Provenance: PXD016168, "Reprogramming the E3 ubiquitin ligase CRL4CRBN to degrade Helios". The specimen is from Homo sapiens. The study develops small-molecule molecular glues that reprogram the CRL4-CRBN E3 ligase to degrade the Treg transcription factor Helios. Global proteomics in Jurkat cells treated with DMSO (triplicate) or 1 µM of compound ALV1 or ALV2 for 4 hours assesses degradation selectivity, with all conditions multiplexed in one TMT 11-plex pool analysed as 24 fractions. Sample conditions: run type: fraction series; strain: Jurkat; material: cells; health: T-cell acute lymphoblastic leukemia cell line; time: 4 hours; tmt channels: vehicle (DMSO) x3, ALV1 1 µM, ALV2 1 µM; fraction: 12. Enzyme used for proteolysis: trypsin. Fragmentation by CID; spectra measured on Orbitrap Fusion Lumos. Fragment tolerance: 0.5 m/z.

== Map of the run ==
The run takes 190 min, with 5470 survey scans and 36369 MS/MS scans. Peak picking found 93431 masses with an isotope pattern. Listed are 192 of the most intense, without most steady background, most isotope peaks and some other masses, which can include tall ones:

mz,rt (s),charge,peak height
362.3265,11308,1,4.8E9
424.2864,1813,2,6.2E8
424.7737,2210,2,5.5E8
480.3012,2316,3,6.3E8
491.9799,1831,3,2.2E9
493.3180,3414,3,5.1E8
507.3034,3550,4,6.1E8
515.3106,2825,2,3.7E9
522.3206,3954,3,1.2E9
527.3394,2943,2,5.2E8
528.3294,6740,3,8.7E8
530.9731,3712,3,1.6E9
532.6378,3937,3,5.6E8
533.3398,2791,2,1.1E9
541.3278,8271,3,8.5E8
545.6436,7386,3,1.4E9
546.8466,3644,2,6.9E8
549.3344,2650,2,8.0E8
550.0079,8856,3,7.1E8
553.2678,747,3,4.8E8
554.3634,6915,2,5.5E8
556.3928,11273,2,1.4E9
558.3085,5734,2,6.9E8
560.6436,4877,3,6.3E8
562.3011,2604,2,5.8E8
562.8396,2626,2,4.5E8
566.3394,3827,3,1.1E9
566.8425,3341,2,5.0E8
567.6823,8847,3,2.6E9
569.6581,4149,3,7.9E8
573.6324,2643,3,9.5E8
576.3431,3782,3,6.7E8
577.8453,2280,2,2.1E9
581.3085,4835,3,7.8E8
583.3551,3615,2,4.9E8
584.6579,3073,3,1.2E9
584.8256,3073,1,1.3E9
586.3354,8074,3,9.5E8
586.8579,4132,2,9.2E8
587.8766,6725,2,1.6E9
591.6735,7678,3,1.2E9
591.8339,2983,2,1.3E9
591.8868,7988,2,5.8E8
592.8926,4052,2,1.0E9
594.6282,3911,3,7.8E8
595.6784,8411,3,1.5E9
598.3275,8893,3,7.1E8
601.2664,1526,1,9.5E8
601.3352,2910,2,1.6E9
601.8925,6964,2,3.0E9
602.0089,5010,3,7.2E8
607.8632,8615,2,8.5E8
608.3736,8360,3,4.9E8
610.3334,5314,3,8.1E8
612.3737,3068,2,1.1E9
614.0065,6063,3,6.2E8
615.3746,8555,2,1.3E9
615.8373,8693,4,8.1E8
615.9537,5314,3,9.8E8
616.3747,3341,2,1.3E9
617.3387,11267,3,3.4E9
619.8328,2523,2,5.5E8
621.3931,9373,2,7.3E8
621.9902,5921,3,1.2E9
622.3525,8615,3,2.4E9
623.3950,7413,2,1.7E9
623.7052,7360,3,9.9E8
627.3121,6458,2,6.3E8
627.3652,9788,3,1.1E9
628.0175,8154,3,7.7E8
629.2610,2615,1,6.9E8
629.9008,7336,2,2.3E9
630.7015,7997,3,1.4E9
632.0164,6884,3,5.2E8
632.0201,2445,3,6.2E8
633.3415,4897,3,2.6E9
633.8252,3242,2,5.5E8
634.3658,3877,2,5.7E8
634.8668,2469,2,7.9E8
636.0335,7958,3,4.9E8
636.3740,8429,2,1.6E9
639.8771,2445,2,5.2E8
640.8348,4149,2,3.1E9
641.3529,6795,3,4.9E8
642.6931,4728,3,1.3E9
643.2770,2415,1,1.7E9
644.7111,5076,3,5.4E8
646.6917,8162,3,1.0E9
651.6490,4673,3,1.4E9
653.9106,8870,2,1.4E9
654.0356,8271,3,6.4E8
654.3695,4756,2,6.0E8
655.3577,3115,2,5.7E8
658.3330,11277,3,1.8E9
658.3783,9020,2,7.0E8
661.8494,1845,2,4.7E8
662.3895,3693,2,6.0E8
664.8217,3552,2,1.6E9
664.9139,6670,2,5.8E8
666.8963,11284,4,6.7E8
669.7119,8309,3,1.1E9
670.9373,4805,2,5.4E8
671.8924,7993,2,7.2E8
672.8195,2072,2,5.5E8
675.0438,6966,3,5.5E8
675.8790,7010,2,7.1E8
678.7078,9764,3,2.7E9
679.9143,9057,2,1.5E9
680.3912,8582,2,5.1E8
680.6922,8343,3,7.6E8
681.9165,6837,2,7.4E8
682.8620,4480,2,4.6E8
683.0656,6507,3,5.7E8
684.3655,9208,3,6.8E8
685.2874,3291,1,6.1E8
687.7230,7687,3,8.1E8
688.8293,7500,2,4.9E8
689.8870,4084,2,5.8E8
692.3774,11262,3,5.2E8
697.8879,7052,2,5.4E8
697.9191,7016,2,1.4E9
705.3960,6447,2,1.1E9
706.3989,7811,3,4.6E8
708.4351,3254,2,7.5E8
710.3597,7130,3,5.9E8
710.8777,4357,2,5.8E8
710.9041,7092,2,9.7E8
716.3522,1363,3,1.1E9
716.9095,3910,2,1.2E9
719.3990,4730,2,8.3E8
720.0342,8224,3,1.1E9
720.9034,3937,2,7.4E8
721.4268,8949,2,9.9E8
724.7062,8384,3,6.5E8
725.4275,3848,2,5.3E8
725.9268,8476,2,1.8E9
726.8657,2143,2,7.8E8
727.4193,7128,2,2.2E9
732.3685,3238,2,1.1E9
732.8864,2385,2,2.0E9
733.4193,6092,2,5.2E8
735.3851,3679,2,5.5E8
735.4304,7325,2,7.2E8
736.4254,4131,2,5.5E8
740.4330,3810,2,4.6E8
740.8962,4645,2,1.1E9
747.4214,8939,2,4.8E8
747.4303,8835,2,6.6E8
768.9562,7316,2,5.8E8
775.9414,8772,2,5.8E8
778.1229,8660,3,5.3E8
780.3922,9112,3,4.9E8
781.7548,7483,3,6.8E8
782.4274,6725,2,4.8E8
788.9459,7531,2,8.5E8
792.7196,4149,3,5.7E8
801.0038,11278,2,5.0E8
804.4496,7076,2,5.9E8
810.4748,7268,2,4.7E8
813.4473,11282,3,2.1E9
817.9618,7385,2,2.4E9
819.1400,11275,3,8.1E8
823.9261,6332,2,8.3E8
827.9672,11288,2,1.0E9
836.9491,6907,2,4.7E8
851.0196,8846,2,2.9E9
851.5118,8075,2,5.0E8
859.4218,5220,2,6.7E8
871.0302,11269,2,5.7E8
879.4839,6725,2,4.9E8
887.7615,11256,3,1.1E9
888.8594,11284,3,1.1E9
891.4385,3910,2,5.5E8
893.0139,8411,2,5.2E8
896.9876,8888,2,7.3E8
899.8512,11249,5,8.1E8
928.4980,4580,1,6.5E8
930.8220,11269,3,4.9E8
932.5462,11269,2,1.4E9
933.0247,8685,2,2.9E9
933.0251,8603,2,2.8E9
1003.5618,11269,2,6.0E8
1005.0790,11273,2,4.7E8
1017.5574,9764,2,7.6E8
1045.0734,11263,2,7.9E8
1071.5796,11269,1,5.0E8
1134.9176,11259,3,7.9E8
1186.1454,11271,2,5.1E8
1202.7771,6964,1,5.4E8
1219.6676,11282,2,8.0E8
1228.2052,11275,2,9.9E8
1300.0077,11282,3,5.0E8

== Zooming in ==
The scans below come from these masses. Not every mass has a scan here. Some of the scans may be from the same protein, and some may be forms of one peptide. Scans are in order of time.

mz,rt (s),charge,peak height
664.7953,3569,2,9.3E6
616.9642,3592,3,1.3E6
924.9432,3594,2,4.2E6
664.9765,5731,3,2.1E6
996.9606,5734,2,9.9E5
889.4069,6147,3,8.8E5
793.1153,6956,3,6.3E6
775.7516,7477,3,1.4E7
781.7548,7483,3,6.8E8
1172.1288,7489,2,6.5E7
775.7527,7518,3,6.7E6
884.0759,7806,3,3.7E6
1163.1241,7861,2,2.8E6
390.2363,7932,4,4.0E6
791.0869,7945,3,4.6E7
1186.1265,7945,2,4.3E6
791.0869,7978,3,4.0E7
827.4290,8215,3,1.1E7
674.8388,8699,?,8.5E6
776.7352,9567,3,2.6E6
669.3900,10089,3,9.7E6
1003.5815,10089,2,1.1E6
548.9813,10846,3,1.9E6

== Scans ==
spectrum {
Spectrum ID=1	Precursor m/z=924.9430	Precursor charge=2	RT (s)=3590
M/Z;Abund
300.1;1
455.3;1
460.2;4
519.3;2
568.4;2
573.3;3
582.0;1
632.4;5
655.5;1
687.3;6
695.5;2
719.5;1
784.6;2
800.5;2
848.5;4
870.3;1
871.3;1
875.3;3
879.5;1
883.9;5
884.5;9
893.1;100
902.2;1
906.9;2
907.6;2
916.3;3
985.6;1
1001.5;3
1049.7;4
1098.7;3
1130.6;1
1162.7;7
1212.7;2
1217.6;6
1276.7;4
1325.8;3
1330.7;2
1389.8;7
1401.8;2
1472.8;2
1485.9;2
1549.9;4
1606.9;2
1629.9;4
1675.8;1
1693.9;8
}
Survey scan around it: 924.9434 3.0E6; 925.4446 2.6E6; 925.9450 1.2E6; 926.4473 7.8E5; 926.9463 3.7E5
Peak labels:
ion	m/z
y4	460.2
b3	519.3
y5	573.3
b4	632.4
y6	687.3
b5	719.5
b6	848.5
precursor-H2O²⁺	916.3
y9	1001.5
b8	1049.7
b9	1162.7
y11	1217.6
b10	1276.7
y12	1330.7
b11	1389.8
y14	1472.8
b12	1549.9
b13	1606.9
b14-H2O	1675.8
b14	1693.9
Candidate: [TMT6plex]-M[Oxidation]AAISESNINLC[Carbamidomethyl]GSH, secure, 99%
From: Transketolase (TKT, P29401)

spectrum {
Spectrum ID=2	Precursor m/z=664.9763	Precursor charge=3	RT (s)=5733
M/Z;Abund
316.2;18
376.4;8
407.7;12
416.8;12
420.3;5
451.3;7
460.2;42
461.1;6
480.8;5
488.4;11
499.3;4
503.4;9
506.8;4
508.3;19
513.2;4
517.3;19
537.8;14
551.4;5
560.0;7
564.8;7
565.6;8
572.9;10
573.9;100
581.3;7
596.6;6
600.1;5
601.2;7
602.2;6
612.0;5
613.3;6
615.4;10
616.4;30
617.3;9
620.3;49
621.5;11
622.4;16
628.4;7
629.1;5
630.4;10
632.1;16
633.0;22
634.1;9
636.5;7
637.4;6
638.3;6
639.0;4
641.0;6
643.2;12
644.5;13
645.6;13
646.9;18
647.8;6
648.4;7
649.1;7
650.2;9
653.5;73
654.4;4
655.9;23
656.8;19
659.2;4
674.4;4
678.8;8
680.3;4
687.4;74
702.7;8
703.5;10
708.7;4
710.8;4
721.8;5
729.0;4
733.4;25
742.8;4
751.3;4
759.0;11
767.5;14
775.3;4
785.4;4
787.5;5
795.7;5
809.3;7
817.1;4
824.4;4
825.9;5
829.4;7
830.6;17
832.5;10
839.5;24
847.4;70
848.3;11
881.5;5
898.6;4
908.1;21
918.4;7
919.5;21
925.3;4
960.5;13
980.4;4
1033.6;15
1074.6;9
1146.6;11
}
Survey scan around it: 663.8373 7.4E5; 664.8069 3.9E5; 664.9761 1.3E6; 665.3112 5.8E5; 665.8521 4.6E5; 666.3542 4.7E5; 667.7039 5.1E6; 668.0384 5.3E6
Peak labels:
ion	m/z
y2	316.2
y4	460.2
y4 isotope	461.1
y8²⁺	480.8
b3	503.4
b8-H2O²⁺	508.3
b8²⁺	517.3
y9²⁺	537.8
b9²⁺	573.9
y10²⁺	581.3
b4	616.4
b4 isotope	617.3
y5	620.3
b11²⁺	687.4
b5	703.5
y6	733.4
b12²⁺	767.5
y15²⁺	817.1
y7-H2O	829.4
b14-H2O²⁺	830.6
b6	832.5
b14²⁺	839.5
y7	847.4
y7 isotope	848.3
b15²⁺	908.1
b7	919.5
y8	960.5
b8	1033.6
y9	1074.6
b9	1146.6
Candidate: [TMT6plex]-MAAISESNINLC[Carbamidomethyl]GSHC[Carbamidomethyl], secure, 99%
From: Transketolase (TKT, P29401)

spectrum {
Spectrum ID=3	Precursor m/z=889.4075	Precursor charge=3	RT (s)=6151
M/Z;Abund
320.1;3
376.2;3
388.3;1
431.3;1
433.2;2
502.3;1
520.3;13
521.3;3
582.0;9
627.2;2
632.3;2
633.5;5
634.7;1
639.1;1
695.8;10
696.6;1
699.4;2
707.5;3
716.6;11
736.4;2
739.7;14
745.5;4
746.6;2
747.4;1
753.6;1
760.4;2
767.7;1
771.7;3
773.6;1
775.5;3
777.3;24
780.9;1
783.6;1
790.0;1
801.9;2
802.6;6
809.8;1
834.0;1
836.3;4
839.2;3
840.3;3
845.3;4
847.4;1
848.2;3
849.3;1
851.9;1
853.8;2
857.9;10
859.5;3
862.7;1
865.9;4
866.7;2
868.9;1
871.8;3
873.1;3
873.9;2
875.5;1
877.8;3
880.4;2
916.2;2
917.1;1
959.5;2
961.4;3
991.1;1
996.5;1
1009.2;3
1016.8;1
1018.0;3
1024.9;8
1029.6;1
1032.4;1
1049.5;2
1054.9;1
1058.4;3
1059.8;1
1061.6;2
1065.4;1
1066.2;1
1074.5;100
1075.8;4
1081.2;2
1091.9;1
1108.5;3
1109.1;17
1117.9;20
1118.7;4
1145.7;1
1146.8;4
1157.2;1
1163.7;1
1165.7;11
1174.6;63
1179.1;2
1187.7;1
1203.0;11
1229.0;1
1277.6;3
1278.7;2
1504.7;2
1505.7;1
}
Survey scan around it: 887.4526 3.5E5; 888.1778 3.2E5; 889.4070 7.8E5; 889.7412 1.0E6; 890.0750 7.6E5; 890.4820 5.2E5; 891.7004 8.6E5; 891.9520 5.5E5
Peak labels:
ion	m/z
y3	320.1
y5	520.3
y5 isotope	521.3
b9²⁺	582.0
y13²⁺ or b11²⁺	695.8
b12²⁺	775.5
y8	836.3
y19²⁺	1018.0
b17²⁺	1024.9
b19²⁺	1117.9
b21²⁺	1203.0
y12	1277.6
y12 isotope	1278.7
y14	1504.7
y14 isotope	1505.7
Candidate: [TMT6plex]-M[Oxidation]AAISESNINLC[Carbamidomethyl]GSHC[Carbamidomethyl]GVSIGED, secure, 99%
From: Transketolase (TKT, P29401)

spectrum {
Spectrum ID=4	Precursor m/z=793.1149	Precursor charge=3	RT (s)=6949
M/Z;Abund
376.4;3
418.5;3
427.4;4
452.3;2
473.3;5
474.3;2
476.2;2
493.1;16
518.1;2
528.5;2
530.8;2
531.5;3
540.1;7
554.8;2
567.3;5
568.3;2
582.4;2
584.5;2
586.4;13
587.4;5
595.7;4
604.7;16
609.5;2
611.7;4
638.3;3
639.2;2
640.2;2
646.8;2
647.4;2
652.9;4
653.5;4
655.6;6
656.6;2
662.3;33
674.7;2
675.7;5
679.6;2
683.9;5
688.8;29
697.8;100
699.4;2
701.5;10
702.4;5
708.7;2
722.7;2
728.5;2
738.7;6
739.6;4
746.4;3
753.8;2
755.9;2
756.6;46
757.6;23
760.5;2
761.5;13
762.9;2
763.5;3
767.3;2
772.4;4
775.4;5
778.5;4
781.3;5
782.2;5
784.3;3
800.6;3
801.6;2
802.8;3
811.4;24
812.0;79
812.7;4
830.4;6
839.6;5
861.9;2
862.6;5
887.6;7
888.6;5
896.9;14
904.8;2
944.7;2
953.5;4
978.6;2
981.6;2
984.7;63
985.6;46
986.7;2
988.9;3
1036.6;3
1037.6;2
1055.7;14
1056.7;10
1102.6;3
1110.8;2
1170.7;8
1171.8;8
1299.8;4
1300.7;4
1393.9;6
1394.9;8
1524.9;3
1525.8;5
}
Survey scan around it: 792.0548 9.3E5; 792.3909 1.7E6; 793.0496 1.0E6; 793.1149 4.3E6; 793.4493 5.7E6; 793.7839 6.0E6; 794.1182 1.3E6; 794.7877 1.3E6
Peak labels:
ion	m/z
b6²⁺	427.4
y4	473.3
y4 isotope	474.3
y9²⁺	493.1
b3	584.5
b9²⁺	604.7
b4	655.6
b4 isotope	656.6
b10²⁺	662.3
b11-H2O²⁺	688.8
b11²⁺	697.8
y6	701.5
y6 isotope	702.4
b5	756.6
b5 isotope	757.6
y7	800.6
y15²⁺	811.4
y8	887.6
y8 isotope	888.6
b15²⁺	896.9
y9	984.7
y9 isotope	985.6
y10	1055.7
y10 isotope	1056.7
y11	1170.7
y12	1299.8
y12 isotope	1300.7
b11	1393.9
y14	1524.9
Candidate: K[TMT6plex]ILATPPQEDAPSVDIANIR, favoured, 65%; [TMT6plex]-KILATPPQEDAPSVDIANIR, outside chance, 35%
From: Transketolase (TKT, P29401)

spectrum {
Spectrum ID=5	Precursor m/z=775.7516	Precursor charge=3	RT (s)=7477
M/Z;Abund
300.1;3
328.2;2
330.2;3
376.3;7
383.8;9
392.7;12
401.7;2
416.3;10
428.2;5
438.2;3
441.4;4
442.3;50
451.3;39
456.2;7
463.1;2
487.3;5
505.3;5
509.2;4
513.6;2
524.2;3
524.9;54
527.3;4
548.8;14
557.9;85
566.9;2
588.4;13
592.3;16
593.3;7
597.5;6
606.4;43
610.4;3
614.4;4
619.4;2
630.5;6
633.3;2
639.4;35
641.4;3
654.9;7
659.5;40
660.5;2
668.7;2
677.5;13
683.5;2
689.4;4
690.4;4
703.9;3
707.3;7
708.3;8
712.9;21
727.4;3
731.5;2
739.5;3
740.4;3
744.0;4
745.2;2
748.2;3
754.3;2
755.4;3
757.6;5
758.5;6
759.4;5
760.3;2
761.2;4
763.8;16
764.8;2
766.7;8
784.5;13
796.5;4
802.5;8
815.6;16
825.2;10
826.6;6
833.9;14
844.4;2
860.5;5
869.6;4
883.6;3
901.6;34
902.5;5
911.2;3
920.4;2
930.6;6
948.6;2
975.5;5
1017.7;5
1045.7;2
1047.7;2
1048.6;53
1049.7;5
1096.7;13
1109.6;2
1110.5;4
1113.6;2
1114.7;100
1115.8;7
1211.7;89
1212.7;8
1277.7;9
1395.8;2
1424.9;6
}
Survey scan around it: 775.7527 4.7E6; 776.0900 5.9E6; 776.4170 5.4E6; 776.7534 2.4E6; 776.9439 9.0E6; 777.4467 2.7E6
Peak labels: no assignments
Candidate: no confident match

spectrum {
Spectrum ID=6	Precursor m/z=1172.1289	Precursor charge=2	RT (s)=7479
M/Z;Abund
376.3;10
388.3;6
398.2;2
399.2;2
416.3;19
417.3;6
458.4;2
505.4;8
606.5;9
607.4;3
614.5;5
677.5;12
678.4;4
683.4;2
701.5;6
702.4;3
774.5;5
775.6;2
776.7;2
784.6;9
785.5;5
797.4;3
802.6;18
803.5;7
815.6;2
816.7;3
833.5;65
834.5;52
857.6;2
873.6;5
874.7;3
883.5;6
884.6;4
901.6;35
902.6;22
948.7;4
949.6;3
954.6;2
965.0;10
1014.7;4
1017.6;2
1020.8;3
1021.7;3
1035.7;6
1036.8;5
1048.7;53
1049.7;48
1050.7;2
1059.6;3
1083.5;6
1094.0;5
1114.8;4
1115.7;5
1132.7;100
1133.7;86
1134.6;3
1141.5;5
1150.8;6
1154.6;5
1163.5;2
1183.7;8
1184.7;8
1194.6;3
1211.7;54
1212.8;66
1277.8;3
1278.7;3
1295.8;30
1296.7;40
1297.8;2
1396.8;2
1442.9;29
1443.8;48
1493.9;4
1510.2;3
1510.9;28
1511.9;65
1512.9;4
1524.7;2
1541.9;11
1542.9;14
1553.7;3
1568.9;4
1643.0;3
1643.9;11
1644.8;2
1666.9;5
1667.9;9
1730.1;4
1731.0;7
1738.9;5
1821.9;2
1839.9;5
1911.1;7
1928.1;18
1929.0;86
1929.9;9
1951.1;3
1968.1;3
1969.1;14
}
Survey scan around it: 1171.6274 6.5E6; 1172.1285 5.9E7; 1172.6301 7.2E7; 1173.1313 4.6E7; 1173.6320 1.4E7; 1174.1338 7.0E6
Peak labels:
ion	m/z
y1	376.3
a2	388.3
b2-H2O	398.2
b2	416.3
b2 isotope	417.3
y2	505.4
y3	606.5
y3 isotope	607.4
b4	614.5
y4	677.5
y4 isotope	678.4
b5-H2O	683.4
b5	701.5
b5 isotope	702.4
a6	774.5
b6-H2O	784.6
b6	802.6
b6 isotope	803.5
y6-H2O	815.6
y6	833.5
a7	873.6
b7-H2O	883.5
b7	901.6
b7 isotope	902.6
y7	948.7
y7 isotope	949.6
y8-H2O	1017.6
y8	1035.7
y8 isotope	1036.8
b8	1048.7
y9-NH3	1115.7
y9	1132.7
y9 isotope	1133.7
a9	1183.7
b9	1211.7
y10	1295.8
y11	1442.9
b12	1510.9
y12-NH3	1524.7
y12	1541.9
y13	1643.0
b14	1666.9
y16-NH3	1911.1
y16	1928.1
b17	1968.1
Candidate: [TMT6plex]-SVPTSTVFYPSDGVATEK[TMT6plex], secure, 99%
From: Transketolase (TKT, P29401)

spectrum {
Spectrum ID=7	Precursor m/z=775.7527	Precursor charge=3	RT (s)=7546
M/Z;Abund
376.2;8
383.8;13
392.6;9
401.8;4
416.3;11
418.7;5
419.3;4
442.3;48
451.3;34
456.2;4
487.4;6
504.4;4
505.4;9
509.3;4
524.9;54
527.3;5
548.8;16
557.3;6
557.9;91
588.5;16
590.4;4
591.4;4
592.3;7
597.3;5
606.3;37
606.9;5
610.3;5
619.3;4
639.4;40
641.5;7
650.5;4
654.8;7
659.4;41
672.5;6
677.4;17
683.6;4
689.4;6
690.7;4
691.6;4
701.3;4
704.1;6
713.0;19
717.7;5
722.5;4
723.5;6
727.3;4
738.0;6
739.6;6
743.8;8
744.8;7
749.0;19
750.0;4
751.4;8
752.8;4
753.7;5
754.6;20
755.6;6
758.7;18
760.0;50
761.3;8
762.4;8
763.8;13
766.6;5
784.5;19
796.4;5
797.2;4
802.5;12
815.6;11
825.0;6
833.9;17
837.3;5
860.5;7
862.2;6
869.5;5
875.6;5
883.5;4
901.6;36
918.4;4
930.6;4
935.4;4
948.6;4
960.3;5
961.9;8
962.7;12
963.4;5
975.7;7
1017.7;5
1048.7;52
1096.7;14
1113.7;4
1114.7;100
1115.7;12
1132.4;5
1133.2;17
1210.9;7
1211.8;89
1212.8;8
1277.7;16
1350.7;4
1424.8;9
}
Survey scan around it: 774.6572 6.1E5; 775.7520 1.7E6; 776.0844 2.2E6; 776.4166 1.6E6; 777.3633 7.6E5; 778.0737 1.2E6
Peak labels: no assignments
Candidate: unassigned

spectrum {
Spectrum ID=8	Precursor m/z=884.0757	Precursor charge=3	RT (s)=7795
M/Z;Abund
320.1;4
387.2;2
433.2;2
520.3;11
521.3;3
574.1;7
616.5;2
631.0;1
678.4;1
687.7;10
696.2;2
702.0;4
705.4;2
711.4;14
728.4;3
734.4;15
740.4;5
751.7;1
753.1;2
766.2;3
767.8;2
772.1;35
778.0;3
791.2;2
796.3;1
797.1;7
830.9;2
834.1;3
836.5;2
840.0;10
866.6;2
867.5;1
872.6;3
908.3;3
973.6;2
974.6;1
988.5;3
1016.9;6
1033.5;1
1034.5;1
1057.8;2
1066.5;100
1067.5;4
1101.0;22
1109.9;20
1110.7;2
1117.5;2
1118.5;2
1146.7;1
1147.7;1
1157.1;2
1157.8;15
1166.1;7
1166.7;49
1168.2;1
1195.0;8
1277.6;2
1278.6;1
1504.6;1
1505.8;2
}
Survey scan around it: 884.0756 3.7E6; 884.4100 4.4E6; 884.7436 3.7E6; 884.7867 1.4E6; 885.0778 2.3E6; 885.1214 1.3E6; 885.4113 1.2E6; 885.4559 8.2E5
Compared with scan 3, the neutral mass is about 16.00 Da lighter. Shared peaks include that scan's y3, y5 and y14.
Peak labels:
ion	m/z
y3	320.1
y4	433.2
y5	520.3
y5 isotope	521.3
b4	616.5
b11²⁺	687.7
y16²⁺	866.6
b15²⁺	908.3
b18²⁺	1066.5
y21²⁺ or b19²⁺	1109.9
b20²⁺	1166.1
y14	1504.6
Candidate: [TMT6plex]-MAAISESNINLC[Carbamidomethyl]GSHC[Carbamidomethyl]GVSIGED, secure, 99%
From: Transketolase (TKT, P29401)

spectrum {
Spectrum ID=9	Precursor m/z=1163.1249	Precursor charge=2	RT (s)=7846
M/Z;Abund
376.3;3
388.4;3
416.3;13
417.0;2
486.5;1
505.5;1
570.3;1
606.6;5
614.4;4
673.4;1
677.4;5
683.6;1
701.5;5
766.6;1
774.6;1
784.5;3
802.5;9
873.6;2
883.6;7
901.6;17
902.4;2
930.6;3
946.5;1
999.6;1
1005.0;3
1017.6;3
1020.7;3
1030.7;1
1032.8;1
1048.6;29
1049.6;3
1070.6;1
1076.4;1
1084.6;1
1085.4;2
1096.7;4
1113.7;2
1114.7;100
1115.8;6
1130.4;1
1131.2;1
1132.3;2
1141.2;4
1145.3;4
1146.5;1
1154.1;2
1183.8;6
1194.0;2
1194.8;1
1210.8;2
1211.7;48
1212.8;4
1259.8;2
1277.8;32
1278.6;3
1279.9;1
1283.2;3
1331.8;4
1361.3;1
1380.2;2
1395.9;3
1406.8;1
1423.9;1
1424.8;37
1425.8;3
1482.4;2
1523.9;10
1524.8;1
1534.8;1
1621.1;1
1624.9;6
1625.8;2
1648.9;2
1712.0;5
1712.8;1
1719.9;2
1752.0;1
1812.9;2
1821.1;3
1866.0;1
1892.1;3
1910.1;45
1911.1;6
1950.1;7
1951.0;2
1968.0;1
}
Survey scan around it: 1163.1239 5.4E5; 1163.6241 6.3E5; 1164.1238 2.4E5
Against scan 6, this peptide measures about 18.01 Da lighter. Recurring here: that scan's b5, b6, b7, b8, b9, y1, y3 and y4. Moved by the same mass: scan 6's b17 to 1950.1, y7 to 930.6, y8 to 1017.6, y9 to 1114.7, y10 to 1277.8.
Peak labels:
ion	m/z
y1	376.3
a2	388.4
b2	416.3
y3	606.6
b4	614.4
y4	677.4
b5	701.5
b6-H2O	784.5
b6	802.5
b7-H2O	883.6
b7	901.6
b7 isotope	902.4
y7	930.6
y8	1017.6
a8	1020.7
b8	1048.6
b8 isotope	1049.6
y9-H2O	1096.7
y9	1114.7
y9 isotope	1115.8
a9	1183.8
b9	1211.7
b9 isotope	1212.8
y10	1277.8
y10 isotope	1278.6
b11	1395.9
y11	1424.8
y11 isotope	1425.8
y12	1523.9
y12 isotope	1524.8
y13	1624.9
y13 isotope	1625.8
y14	1712.0
b15	1719.9
y15	1812.9
b16	1821.1
y16-H2O	1892.1
y16	1910.1
y16 isotope	1911.1
b17	1950.1
b17 isotope	1951.0
Candidate: [TMT6plex]-SVPTSTVFYPSD[Dehydrated]GVATEK[TMT6plex], probable, 85%; something else, outside chance, 15%
From: Transketolase (TKT, P29401)

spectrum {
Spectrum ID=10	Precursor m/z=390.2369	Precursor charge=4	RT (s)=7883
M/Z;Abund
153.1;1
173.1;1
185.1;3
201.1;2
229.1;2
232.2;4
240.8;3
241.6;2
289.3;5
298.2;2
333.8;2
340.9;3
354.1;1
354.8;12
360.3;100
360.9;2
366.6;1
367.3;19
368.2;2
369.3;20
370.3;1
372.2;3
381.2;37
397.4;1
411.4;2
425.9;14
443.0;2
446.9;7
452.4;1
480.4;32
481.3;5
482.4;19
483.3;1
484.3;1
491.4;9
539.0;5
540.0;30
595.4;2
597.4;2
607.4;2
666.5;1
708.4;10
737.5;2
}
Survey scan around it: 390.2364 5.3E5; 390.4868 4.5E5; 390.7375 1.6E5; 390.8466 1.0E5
Peak labels:
ion	m/z
y3²⁺	185.1
y2	232.2
b2²⁺	240.8
b3²⁺	289.3
y6²⁺	333.8
b4²⁺	354.8
y10³⁺	360.3
b1	367.3
b1 isotope	368.2
y3 or y7²⁺	369.3
b5²⁺	411.4
y8²⁺	425.9
b6²⁺	446.9
b2	480.4
b2 isotope	481.3
y4 or b7²⁺	482.4
y9²⁺	491.4
b8²⁺	539.0
y10²⁺	540.0
y6	666.5
b4	708.4
y7	737.5
Candidate: [TMT6plex]-HLPMIAALLHGR, secure, 99%
From: Integrator complex subunit 1 (INTS1, Q8N201)

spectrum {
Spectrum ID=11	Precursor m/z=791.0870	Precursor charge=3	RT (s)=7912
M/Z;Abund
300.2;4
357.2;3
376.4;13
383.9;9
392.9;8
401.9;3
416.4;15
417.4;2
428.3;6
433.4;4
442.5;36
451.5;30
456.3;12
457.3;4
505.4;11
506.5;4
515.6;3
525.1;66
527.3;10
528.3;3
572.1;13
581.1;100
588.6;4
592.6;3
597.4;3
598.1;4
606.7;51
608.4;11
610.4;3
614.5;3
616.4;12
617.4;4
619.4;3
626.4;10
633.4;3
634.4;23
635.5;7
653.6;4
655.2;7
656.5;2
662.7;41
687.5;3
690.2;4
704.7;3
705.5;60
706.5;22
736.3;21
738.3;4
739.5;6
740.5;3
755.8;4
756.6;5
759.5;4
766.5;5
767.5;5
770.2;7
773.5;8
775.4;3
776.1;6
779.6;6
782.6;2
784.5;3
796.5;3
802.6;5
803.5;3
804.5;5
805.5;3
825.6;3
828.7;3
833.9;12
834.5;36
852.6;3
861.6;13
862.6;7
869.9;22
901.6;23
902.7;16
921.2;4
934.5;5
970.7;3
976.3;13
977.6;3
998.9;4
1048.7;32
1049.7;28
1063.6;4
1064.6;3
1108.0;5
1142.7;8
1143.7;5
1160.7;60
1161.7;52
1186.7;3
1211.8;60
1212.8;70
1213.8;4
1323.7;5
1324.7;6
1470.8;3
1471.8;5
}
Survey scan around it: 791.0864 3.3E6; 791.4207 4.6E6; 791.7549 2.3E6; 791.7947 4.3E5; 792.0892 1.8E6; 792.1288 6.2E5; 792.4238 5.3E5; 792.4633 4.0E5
Against scan 6, the neutral mass is about 28.00 Da heavier. The peaks in common include that scan's b2, b4, b6, b7, b8, b9, y1 and y2. Moved by the same mass: that scan's y3 to 634.4, y4 to 705.5, y6 to 861.6, y8 to 1063.6, y9 to 1160.7.
Peak labels:
ion	m/z
y1	376.4
b2	416.4
b2 isotope	417.4
b7²⁺	451.5
y2	505.4
y2 isotope	506.5
b8²⁺	525.1
y9-H2O²⁺	572.1
y9²⁺	581.1
b9²⁺	606.7
b4	614.5
y3-H2O	616.4
y3	634.4
y3 isotope	635.5
y10²⁺	662.7
y4-H2O	687.5
y4	705.5
y4 isotope	706.5
y11²⁺	736.3
b6	802.6
b6 isotope	803.5
y5	804.5
y5 isotope	805.5
b14²⁺	833.9
y6	861.6
y6 isotope	862.6
b15²⁺	869.9
b7	901.6
b7 isotope	902.7
b8	1048.7
y8	1063.6
y8 isotope	1064.6
y9-H2O	1142.7
y9	1160.7
y9 isotope	1161.7
b9	1211.8
y10	1323.7
y11	1470.8
Candidate: [TMT6plex]-SVPTSTVFYPSDGVAT[Formyl]EK[TMT6plex], probable, 90%
From: Transketolase (TKT, P29401)

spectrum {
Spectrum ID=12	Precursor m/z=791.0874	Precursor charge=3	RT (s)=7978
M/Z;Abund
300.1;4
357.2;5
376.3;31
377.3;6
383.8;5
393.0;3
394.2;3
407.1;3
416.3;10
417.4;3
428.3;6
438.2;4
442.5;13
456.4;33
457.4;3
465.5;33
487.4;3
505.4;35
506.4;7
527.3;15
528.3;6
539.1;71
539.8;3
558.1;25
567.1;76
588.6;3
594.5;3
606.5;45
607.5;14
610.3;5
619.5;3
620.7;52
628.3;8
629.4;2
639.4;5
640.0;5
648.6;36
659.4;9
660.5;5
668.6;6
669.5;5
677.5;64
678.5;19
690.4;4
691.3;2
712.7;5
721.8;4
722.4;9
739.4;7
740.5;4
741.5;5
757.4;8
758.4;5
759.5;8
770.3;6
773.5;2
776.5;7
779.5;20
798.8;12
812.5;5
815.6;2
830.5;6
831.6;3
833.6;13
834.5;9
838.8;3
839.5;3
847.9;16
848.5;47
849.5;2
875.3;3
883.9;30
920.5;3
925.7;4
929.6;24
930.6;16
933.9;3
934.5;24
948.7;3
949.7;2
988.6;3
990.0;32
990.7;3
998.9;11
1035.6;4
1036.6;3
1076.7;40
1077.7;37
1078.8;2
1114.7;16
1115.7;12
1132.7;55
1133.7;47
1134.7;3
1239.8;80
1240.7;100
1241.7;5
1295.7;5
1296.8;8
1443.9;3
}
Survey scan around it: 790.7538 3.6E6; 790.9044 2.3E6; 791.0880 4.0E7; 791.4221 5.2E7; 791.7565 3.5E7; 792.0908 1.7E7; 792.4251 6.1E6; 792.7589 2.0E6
Peak labels:
ion	m/z
y1	376.3
y1 isotope	377.3
b2	416.3
b7²⁺	465.5
y2-H2O	487.4
y2	505.4
y2 isotope	506.4
b8²⁺	539.1
y9-H2O²⁺	558.1
y9²⁺	567.1
y3	606.5
y3 isotope	607.5
b9²⁺	620.7
y10²⁺	648.6
y4-H2O	659.4
y4	677.5
y4 isotope	678.5
y5	776.5
b13²⁺	798.8
b6-H2O	812.5
y6-H2O	815.6
b6	830.5
b6 isotope	831.6
y6	833.6
y6 isotope	834.5
b14²⁺	847.9
b15²⁺	883.9
b7	929.6
y7	948.7
b17²⁺	998.9
y8	1035.6
y8 isotope	1036.6
b8	1076.7
y9-H2O	1114.7
y9-H2O isotope	1115.7
y9	1132.7
y9 isotope	1133.7
b9	1239.8
y10	1295.7
Candidate: [TMT6plex]-SVPTS[Formyl]TVFYPSDGVATEK[TMT6plex], outside chance, 30%; [TMT6plex]-SVPTST[Formyl]VFYPSDGVATEK[TMT6plex], outside chance, 25%; [TMT6plex]-SVPT[Formyl]STVFYPSDGVATEK[TMT6plex], outside chance, 25%; something else, outside chance, 20%
From: Transketolase (TKT, P29401)

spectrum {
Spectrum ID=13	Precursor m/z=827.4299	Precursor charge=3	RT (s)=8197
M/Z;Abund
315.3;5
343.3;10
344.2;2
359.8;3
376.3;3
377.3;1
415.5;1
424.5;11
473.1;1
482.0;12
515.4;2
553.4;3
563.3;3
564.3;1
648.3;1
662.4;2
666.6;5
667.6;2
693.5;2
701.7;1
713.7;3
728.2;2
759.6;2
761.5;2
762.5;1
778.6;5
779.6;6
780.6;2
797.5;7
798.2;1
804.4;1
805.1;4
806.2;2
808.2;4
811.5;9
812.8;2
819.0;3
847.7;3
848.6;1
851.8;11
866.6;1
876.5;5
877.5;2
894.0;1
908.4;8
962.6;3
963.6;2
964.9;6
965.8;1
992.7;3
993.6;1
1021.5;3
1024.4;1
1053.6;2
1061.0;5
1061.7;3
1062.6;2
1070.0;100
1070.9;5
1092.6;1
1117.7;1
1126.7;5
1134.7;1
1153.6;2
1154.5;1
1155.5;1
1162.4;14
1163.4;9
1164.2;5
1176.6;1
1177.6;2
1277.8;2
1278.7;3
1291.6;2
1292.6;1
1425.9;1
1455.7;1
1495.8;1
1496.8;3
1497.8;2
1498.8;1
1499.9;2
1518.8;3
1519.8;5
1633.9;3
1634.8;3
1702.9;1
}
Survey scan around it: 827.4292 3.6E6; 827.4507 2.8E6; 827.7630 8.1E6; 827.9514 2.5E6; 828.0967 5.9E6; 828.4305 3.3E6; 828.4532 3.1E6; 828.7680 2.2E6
Peak labels:
ion	m/z
a1	315.3
b1	343.3
y4²⁺	359.8
y1	376.3
y5²⁺	424.5
y6²⁺	482.0
b3	553.4
b4	666.6
b4 isotope	667.6
b5	779.6
b5 isotope	780.6
y5	847.7
y5 isotope	848.6
y12²⁺	851.8
y6	962.6
b11	1518.8
b12	1633.9
b12 isotope	1634.8
Candidate: [TMT6plex]-LPLLLSC[Carbamidomethyl]C[Carbamidomethyl]C[Carbamidomethyl]GDDESVRK[TMT6plex], secure, 99%
From: Integrator complex subunit 1 (INTS1, Q8N201)

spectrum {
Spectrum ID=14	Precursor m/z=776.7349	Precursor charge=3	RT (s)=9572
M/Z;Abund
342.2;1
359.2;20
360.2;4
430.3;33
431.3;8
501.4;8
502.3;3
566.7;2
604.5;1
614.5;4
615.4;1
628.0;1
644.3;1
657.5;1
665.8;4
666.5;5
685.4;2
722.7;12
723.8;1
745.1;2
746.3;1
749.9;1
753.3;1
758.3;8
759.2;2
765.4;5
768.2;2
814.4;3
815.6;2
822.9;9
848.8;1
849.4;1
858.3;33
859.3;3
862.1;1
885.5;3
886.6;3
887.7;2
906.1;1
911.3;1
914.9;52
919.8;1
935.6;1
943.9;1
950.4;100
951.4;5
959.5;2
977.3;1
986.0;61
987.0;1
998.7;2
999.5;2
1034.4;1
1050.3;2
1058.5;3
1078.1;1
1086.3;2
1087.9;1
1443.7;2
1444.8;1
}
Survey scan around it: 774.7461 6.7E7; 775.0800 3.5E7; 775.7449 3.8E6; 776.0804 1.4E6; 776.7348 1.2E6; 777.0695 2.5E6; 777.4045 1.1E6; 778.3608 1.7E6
Peak labels:
ion	m/z
y3	359.2
y3 isotope	360.2
y4	430.3
y4 isotope	431.3
y5	501.4
y5 isotope	502.3
y6	614.5
y6 isotope	615.4
b11²⁺	665.8
b12²⁺	722.7
b13²⁺	758.3
b15²⁺	858.3
y9	885.5
b16²⁺	914.9
y19²⁺ or b17²⁺	950.4
y10	998.7
y10 isotope	999.5
b12	1443.7
b12 isotope	1444.8
Candidate: [TMT6plex]-SLDVGEEGDQAIAEALAAPSR, secure, 99%
From: Glutathione synthetase (GSS, P48637)

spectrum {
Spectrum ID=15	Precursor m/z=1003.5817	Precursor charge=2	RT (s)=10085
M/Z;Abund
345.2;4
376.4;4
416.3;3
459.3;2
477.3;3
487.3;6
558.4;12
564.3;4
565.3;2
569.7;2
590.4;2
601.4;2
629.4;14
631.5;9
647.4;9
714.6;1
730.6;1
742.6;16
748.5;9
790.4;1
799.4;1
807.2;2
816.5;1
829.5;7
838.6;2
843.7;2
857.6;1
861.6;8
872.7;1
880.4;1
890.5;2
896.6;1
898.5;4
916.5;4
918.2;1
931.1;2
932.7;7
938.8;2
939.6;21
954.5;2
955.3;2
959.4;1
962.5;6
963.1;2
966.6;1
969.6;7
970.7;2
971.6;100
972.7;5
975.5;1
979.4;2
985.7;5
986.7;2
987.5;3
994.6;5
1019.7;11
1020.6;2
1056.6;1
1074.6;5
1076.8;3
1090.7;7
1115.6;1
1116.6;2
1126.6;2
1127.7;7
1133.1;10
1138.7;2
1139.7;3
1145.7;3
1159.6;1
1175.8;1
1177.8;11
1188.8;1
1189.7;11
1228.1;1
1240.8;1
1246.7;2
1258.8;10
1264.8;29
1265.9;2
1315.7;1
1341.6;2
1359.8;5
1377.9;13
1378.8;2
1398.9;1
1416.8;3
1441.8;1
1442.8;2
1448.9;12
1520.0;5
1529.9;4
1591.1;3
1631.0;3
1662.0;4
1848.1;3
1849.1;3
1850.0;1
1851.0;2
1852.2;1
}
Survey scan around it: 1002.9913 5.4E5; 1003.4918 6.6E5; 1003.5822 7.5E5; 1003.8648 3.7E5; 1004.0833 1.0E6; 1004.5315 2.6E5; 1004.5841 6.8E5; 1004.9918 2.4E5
Peak labels:
ion	m/z
b1	345.2
y1	376.4
b2	416.3
y2	477.3
b3	487.3
b4	558.4
y3	590.4
b5	629.4
y4	647.4
b6	742.6
y5	748.5
b7	829.5
y6	861.6
b8-H2O	898.5
b8	916.5
y7	932.7
b9-H2O	969.6
b9-H2O isotope	970.7
b9	987.5
precursor-H2O²⁺	994.6
y8	1019.7
y8 isotope	1020.6
b10	1074.6
y9	1090.7
b11-H2O	1127.7
b11	1145.7
y10	1177.8
b12	1258.8
y11	1264.8
y11 isotope	1265.9
y12	1377.9
y12 isotope	1378.8
b14	1416.8
y13	1448.9
y14	1520.0
b15	1529.9
y15	1591.1
b16	1631.0
y16	1662.0
Candidate: [TMT6plex]-DAAAALSSASALTGLTK[TMT6plex], secure, 99%
From: Integrator complex subunit 1 (INTS1, Q8N201)

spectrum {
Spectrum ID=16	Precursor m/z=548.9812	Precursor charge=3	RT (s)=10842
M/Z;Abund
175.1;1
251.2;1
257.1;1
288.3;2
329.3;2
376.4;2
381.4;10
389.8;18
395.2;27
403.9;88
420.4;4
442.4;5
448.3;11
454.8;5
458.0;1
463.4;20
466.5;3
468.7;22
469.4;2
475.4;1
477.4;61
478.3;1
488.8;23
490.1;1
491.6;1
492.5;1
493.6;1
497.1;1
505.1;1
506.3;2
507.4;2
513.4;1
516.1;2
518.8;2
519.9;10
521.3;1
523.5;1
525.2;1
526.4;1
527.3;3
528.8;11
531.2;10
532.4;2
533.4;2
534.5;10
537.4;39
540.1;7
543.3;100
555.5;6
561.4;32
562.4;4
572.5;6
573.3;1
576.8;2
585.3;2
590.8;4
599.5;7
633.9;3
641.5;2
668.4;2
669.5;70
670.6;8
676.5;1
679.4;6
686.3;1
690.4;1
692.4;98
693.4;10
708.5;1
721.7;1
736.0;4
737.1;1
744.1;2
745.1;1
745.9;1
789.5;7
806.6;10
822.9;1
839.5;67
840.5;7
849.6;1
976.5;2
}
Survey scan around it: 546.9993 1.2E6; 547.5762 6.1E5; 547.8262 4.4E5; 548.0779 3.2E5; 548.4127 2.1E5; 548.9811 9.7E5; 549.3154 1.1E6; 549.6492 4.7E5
Peak labels:
ion	m/z
b5²⁺	403.9
y6²⁺	420.4
b2	442.4
y3	448.3
b6-H2O²⁺ or b6-NH3²⁺	468.7
b6²⁺	477.4
y7²⁺	488.8
b3	555.5
y4	561.4
y4 isotope	562.4
b8²⁺	599.5
a4	641.5
b4	669.5
b4 isotope	670.6
b9²⁺	679.4
y5	692.4
y5 isotope	693.4
b10²⁺	736.0
b5-NH3	789.5
b5	806.6
y6	839.5
y6 isotope	840.5
Candidate: [TMT6plex]-VLLNHFMLC[Carbamidomethyl]IR, secure, 99%
From: Integrator complex subunit 1 (INTS1, Q8N201)

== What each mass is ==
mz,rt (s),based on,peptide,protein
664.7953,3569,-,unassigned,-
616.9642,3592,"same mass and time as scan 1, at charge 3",[TMT6plex]-M[Oxidation]AAISESNINLC[Carbamidomethyl]GSH,TKT
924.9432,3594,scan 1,[TMT6plex]-M[Oxidation]AAISESNINLC[Carbamidomethyl]GSH,TKT
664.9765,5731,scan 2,[TMT6plex]-MAAISESNINLC[Carbamidomethyl]GSHC[Carbamidomethyl],TKT
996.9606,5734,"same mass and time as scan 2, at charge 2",[TMT6plex]-MAAISESNINLC[Carbamidomethyl]GSHC[Carbamidomethyl],TKT
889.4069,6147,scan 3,[TMT6plex]-M[Oxidation]AAISESNINLC[Carbamidomethyl]GSHC[Carbamidomethyl]GVSIGED,TKT
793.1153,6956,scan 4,K[TMT6plex]ILATPPQEDAPSVDIANIR (site uncertain),TKT
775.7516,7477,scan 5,unassigned,-
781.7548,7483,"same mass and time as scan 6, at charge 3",[TMT6plex]-SVPTSTVFYPSDGVATEK[TMT6plex],TKT
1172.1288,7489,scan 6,[TMT6plex]-SVPTSTVFYPSDGVATEK[TMT6plex],TKT
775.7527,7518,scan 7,unassigned,-
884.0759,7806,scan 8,[TMT6plex]-MAAISESNINLC[Carbamidomethyl]GSHC[Carbamidomethyl]GVSIGED,TKT
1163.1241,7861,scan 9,[TMT6plex]-SVPTSTVFYPSD[Dehydrated]GVATEK[TMT6plex],TKT
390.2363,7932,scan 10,[TMT6plex]-HLPMIAALLHGR,INTS1
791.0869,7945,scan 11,[TMT6plex]-SVPTSTVFYPSDGVAT[Formyl]EK[TMT6plex],TKT
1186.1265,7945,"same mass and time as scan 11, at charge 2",[TMT6plex]-SVPTSTVFYPSDGVAT[Formyl]EK[TMT6plex],TKT
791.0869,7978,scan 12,[TMT6plex]-SVPTS[Formyl]TVFYPSDGVATEK[TMT6plex] (site uncertain),TKT
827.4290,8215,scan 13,[TMT6plex]-LPLLLSC[Carbamidomethyl]C[Carbamidomethyl]C[Carbamidomethyl]GDDESVRK[TMT6plex],INTS1
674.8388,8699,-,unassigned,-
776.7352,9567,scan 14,[TMT6plex]-SLDVGEEGDQAIAEALAAPSR,GSS
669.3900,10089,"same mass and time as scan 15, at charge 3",[TMT6plex]-DAAAALSSASALTGLTK[TMT6plex],INTS1
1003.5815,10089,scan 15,[TMT6plex]-DAAAALSSASALTGLTK[TMT6plex],INTS1
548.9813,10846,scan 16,[TMT6plex]-VLLNHFMLC[Carbamidomethyl]IR,INTS1

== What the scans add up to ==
- Scans 1, 2, 3, 4, 6, 8, 9, 11 and 12: 5 peptides of Transketolase (TKT, P29401). These scans cover residues 283-302, 402-424 and 439-456 of its 623 residues.
- Scans 10, 13, 15 and 16: 4 peptides of Integrator complex subunit 1 (INTS1, Q8N201). These scans cover residues 60-76, 418-428, 1762-1778 and 1880-1891 of its 2190 residues.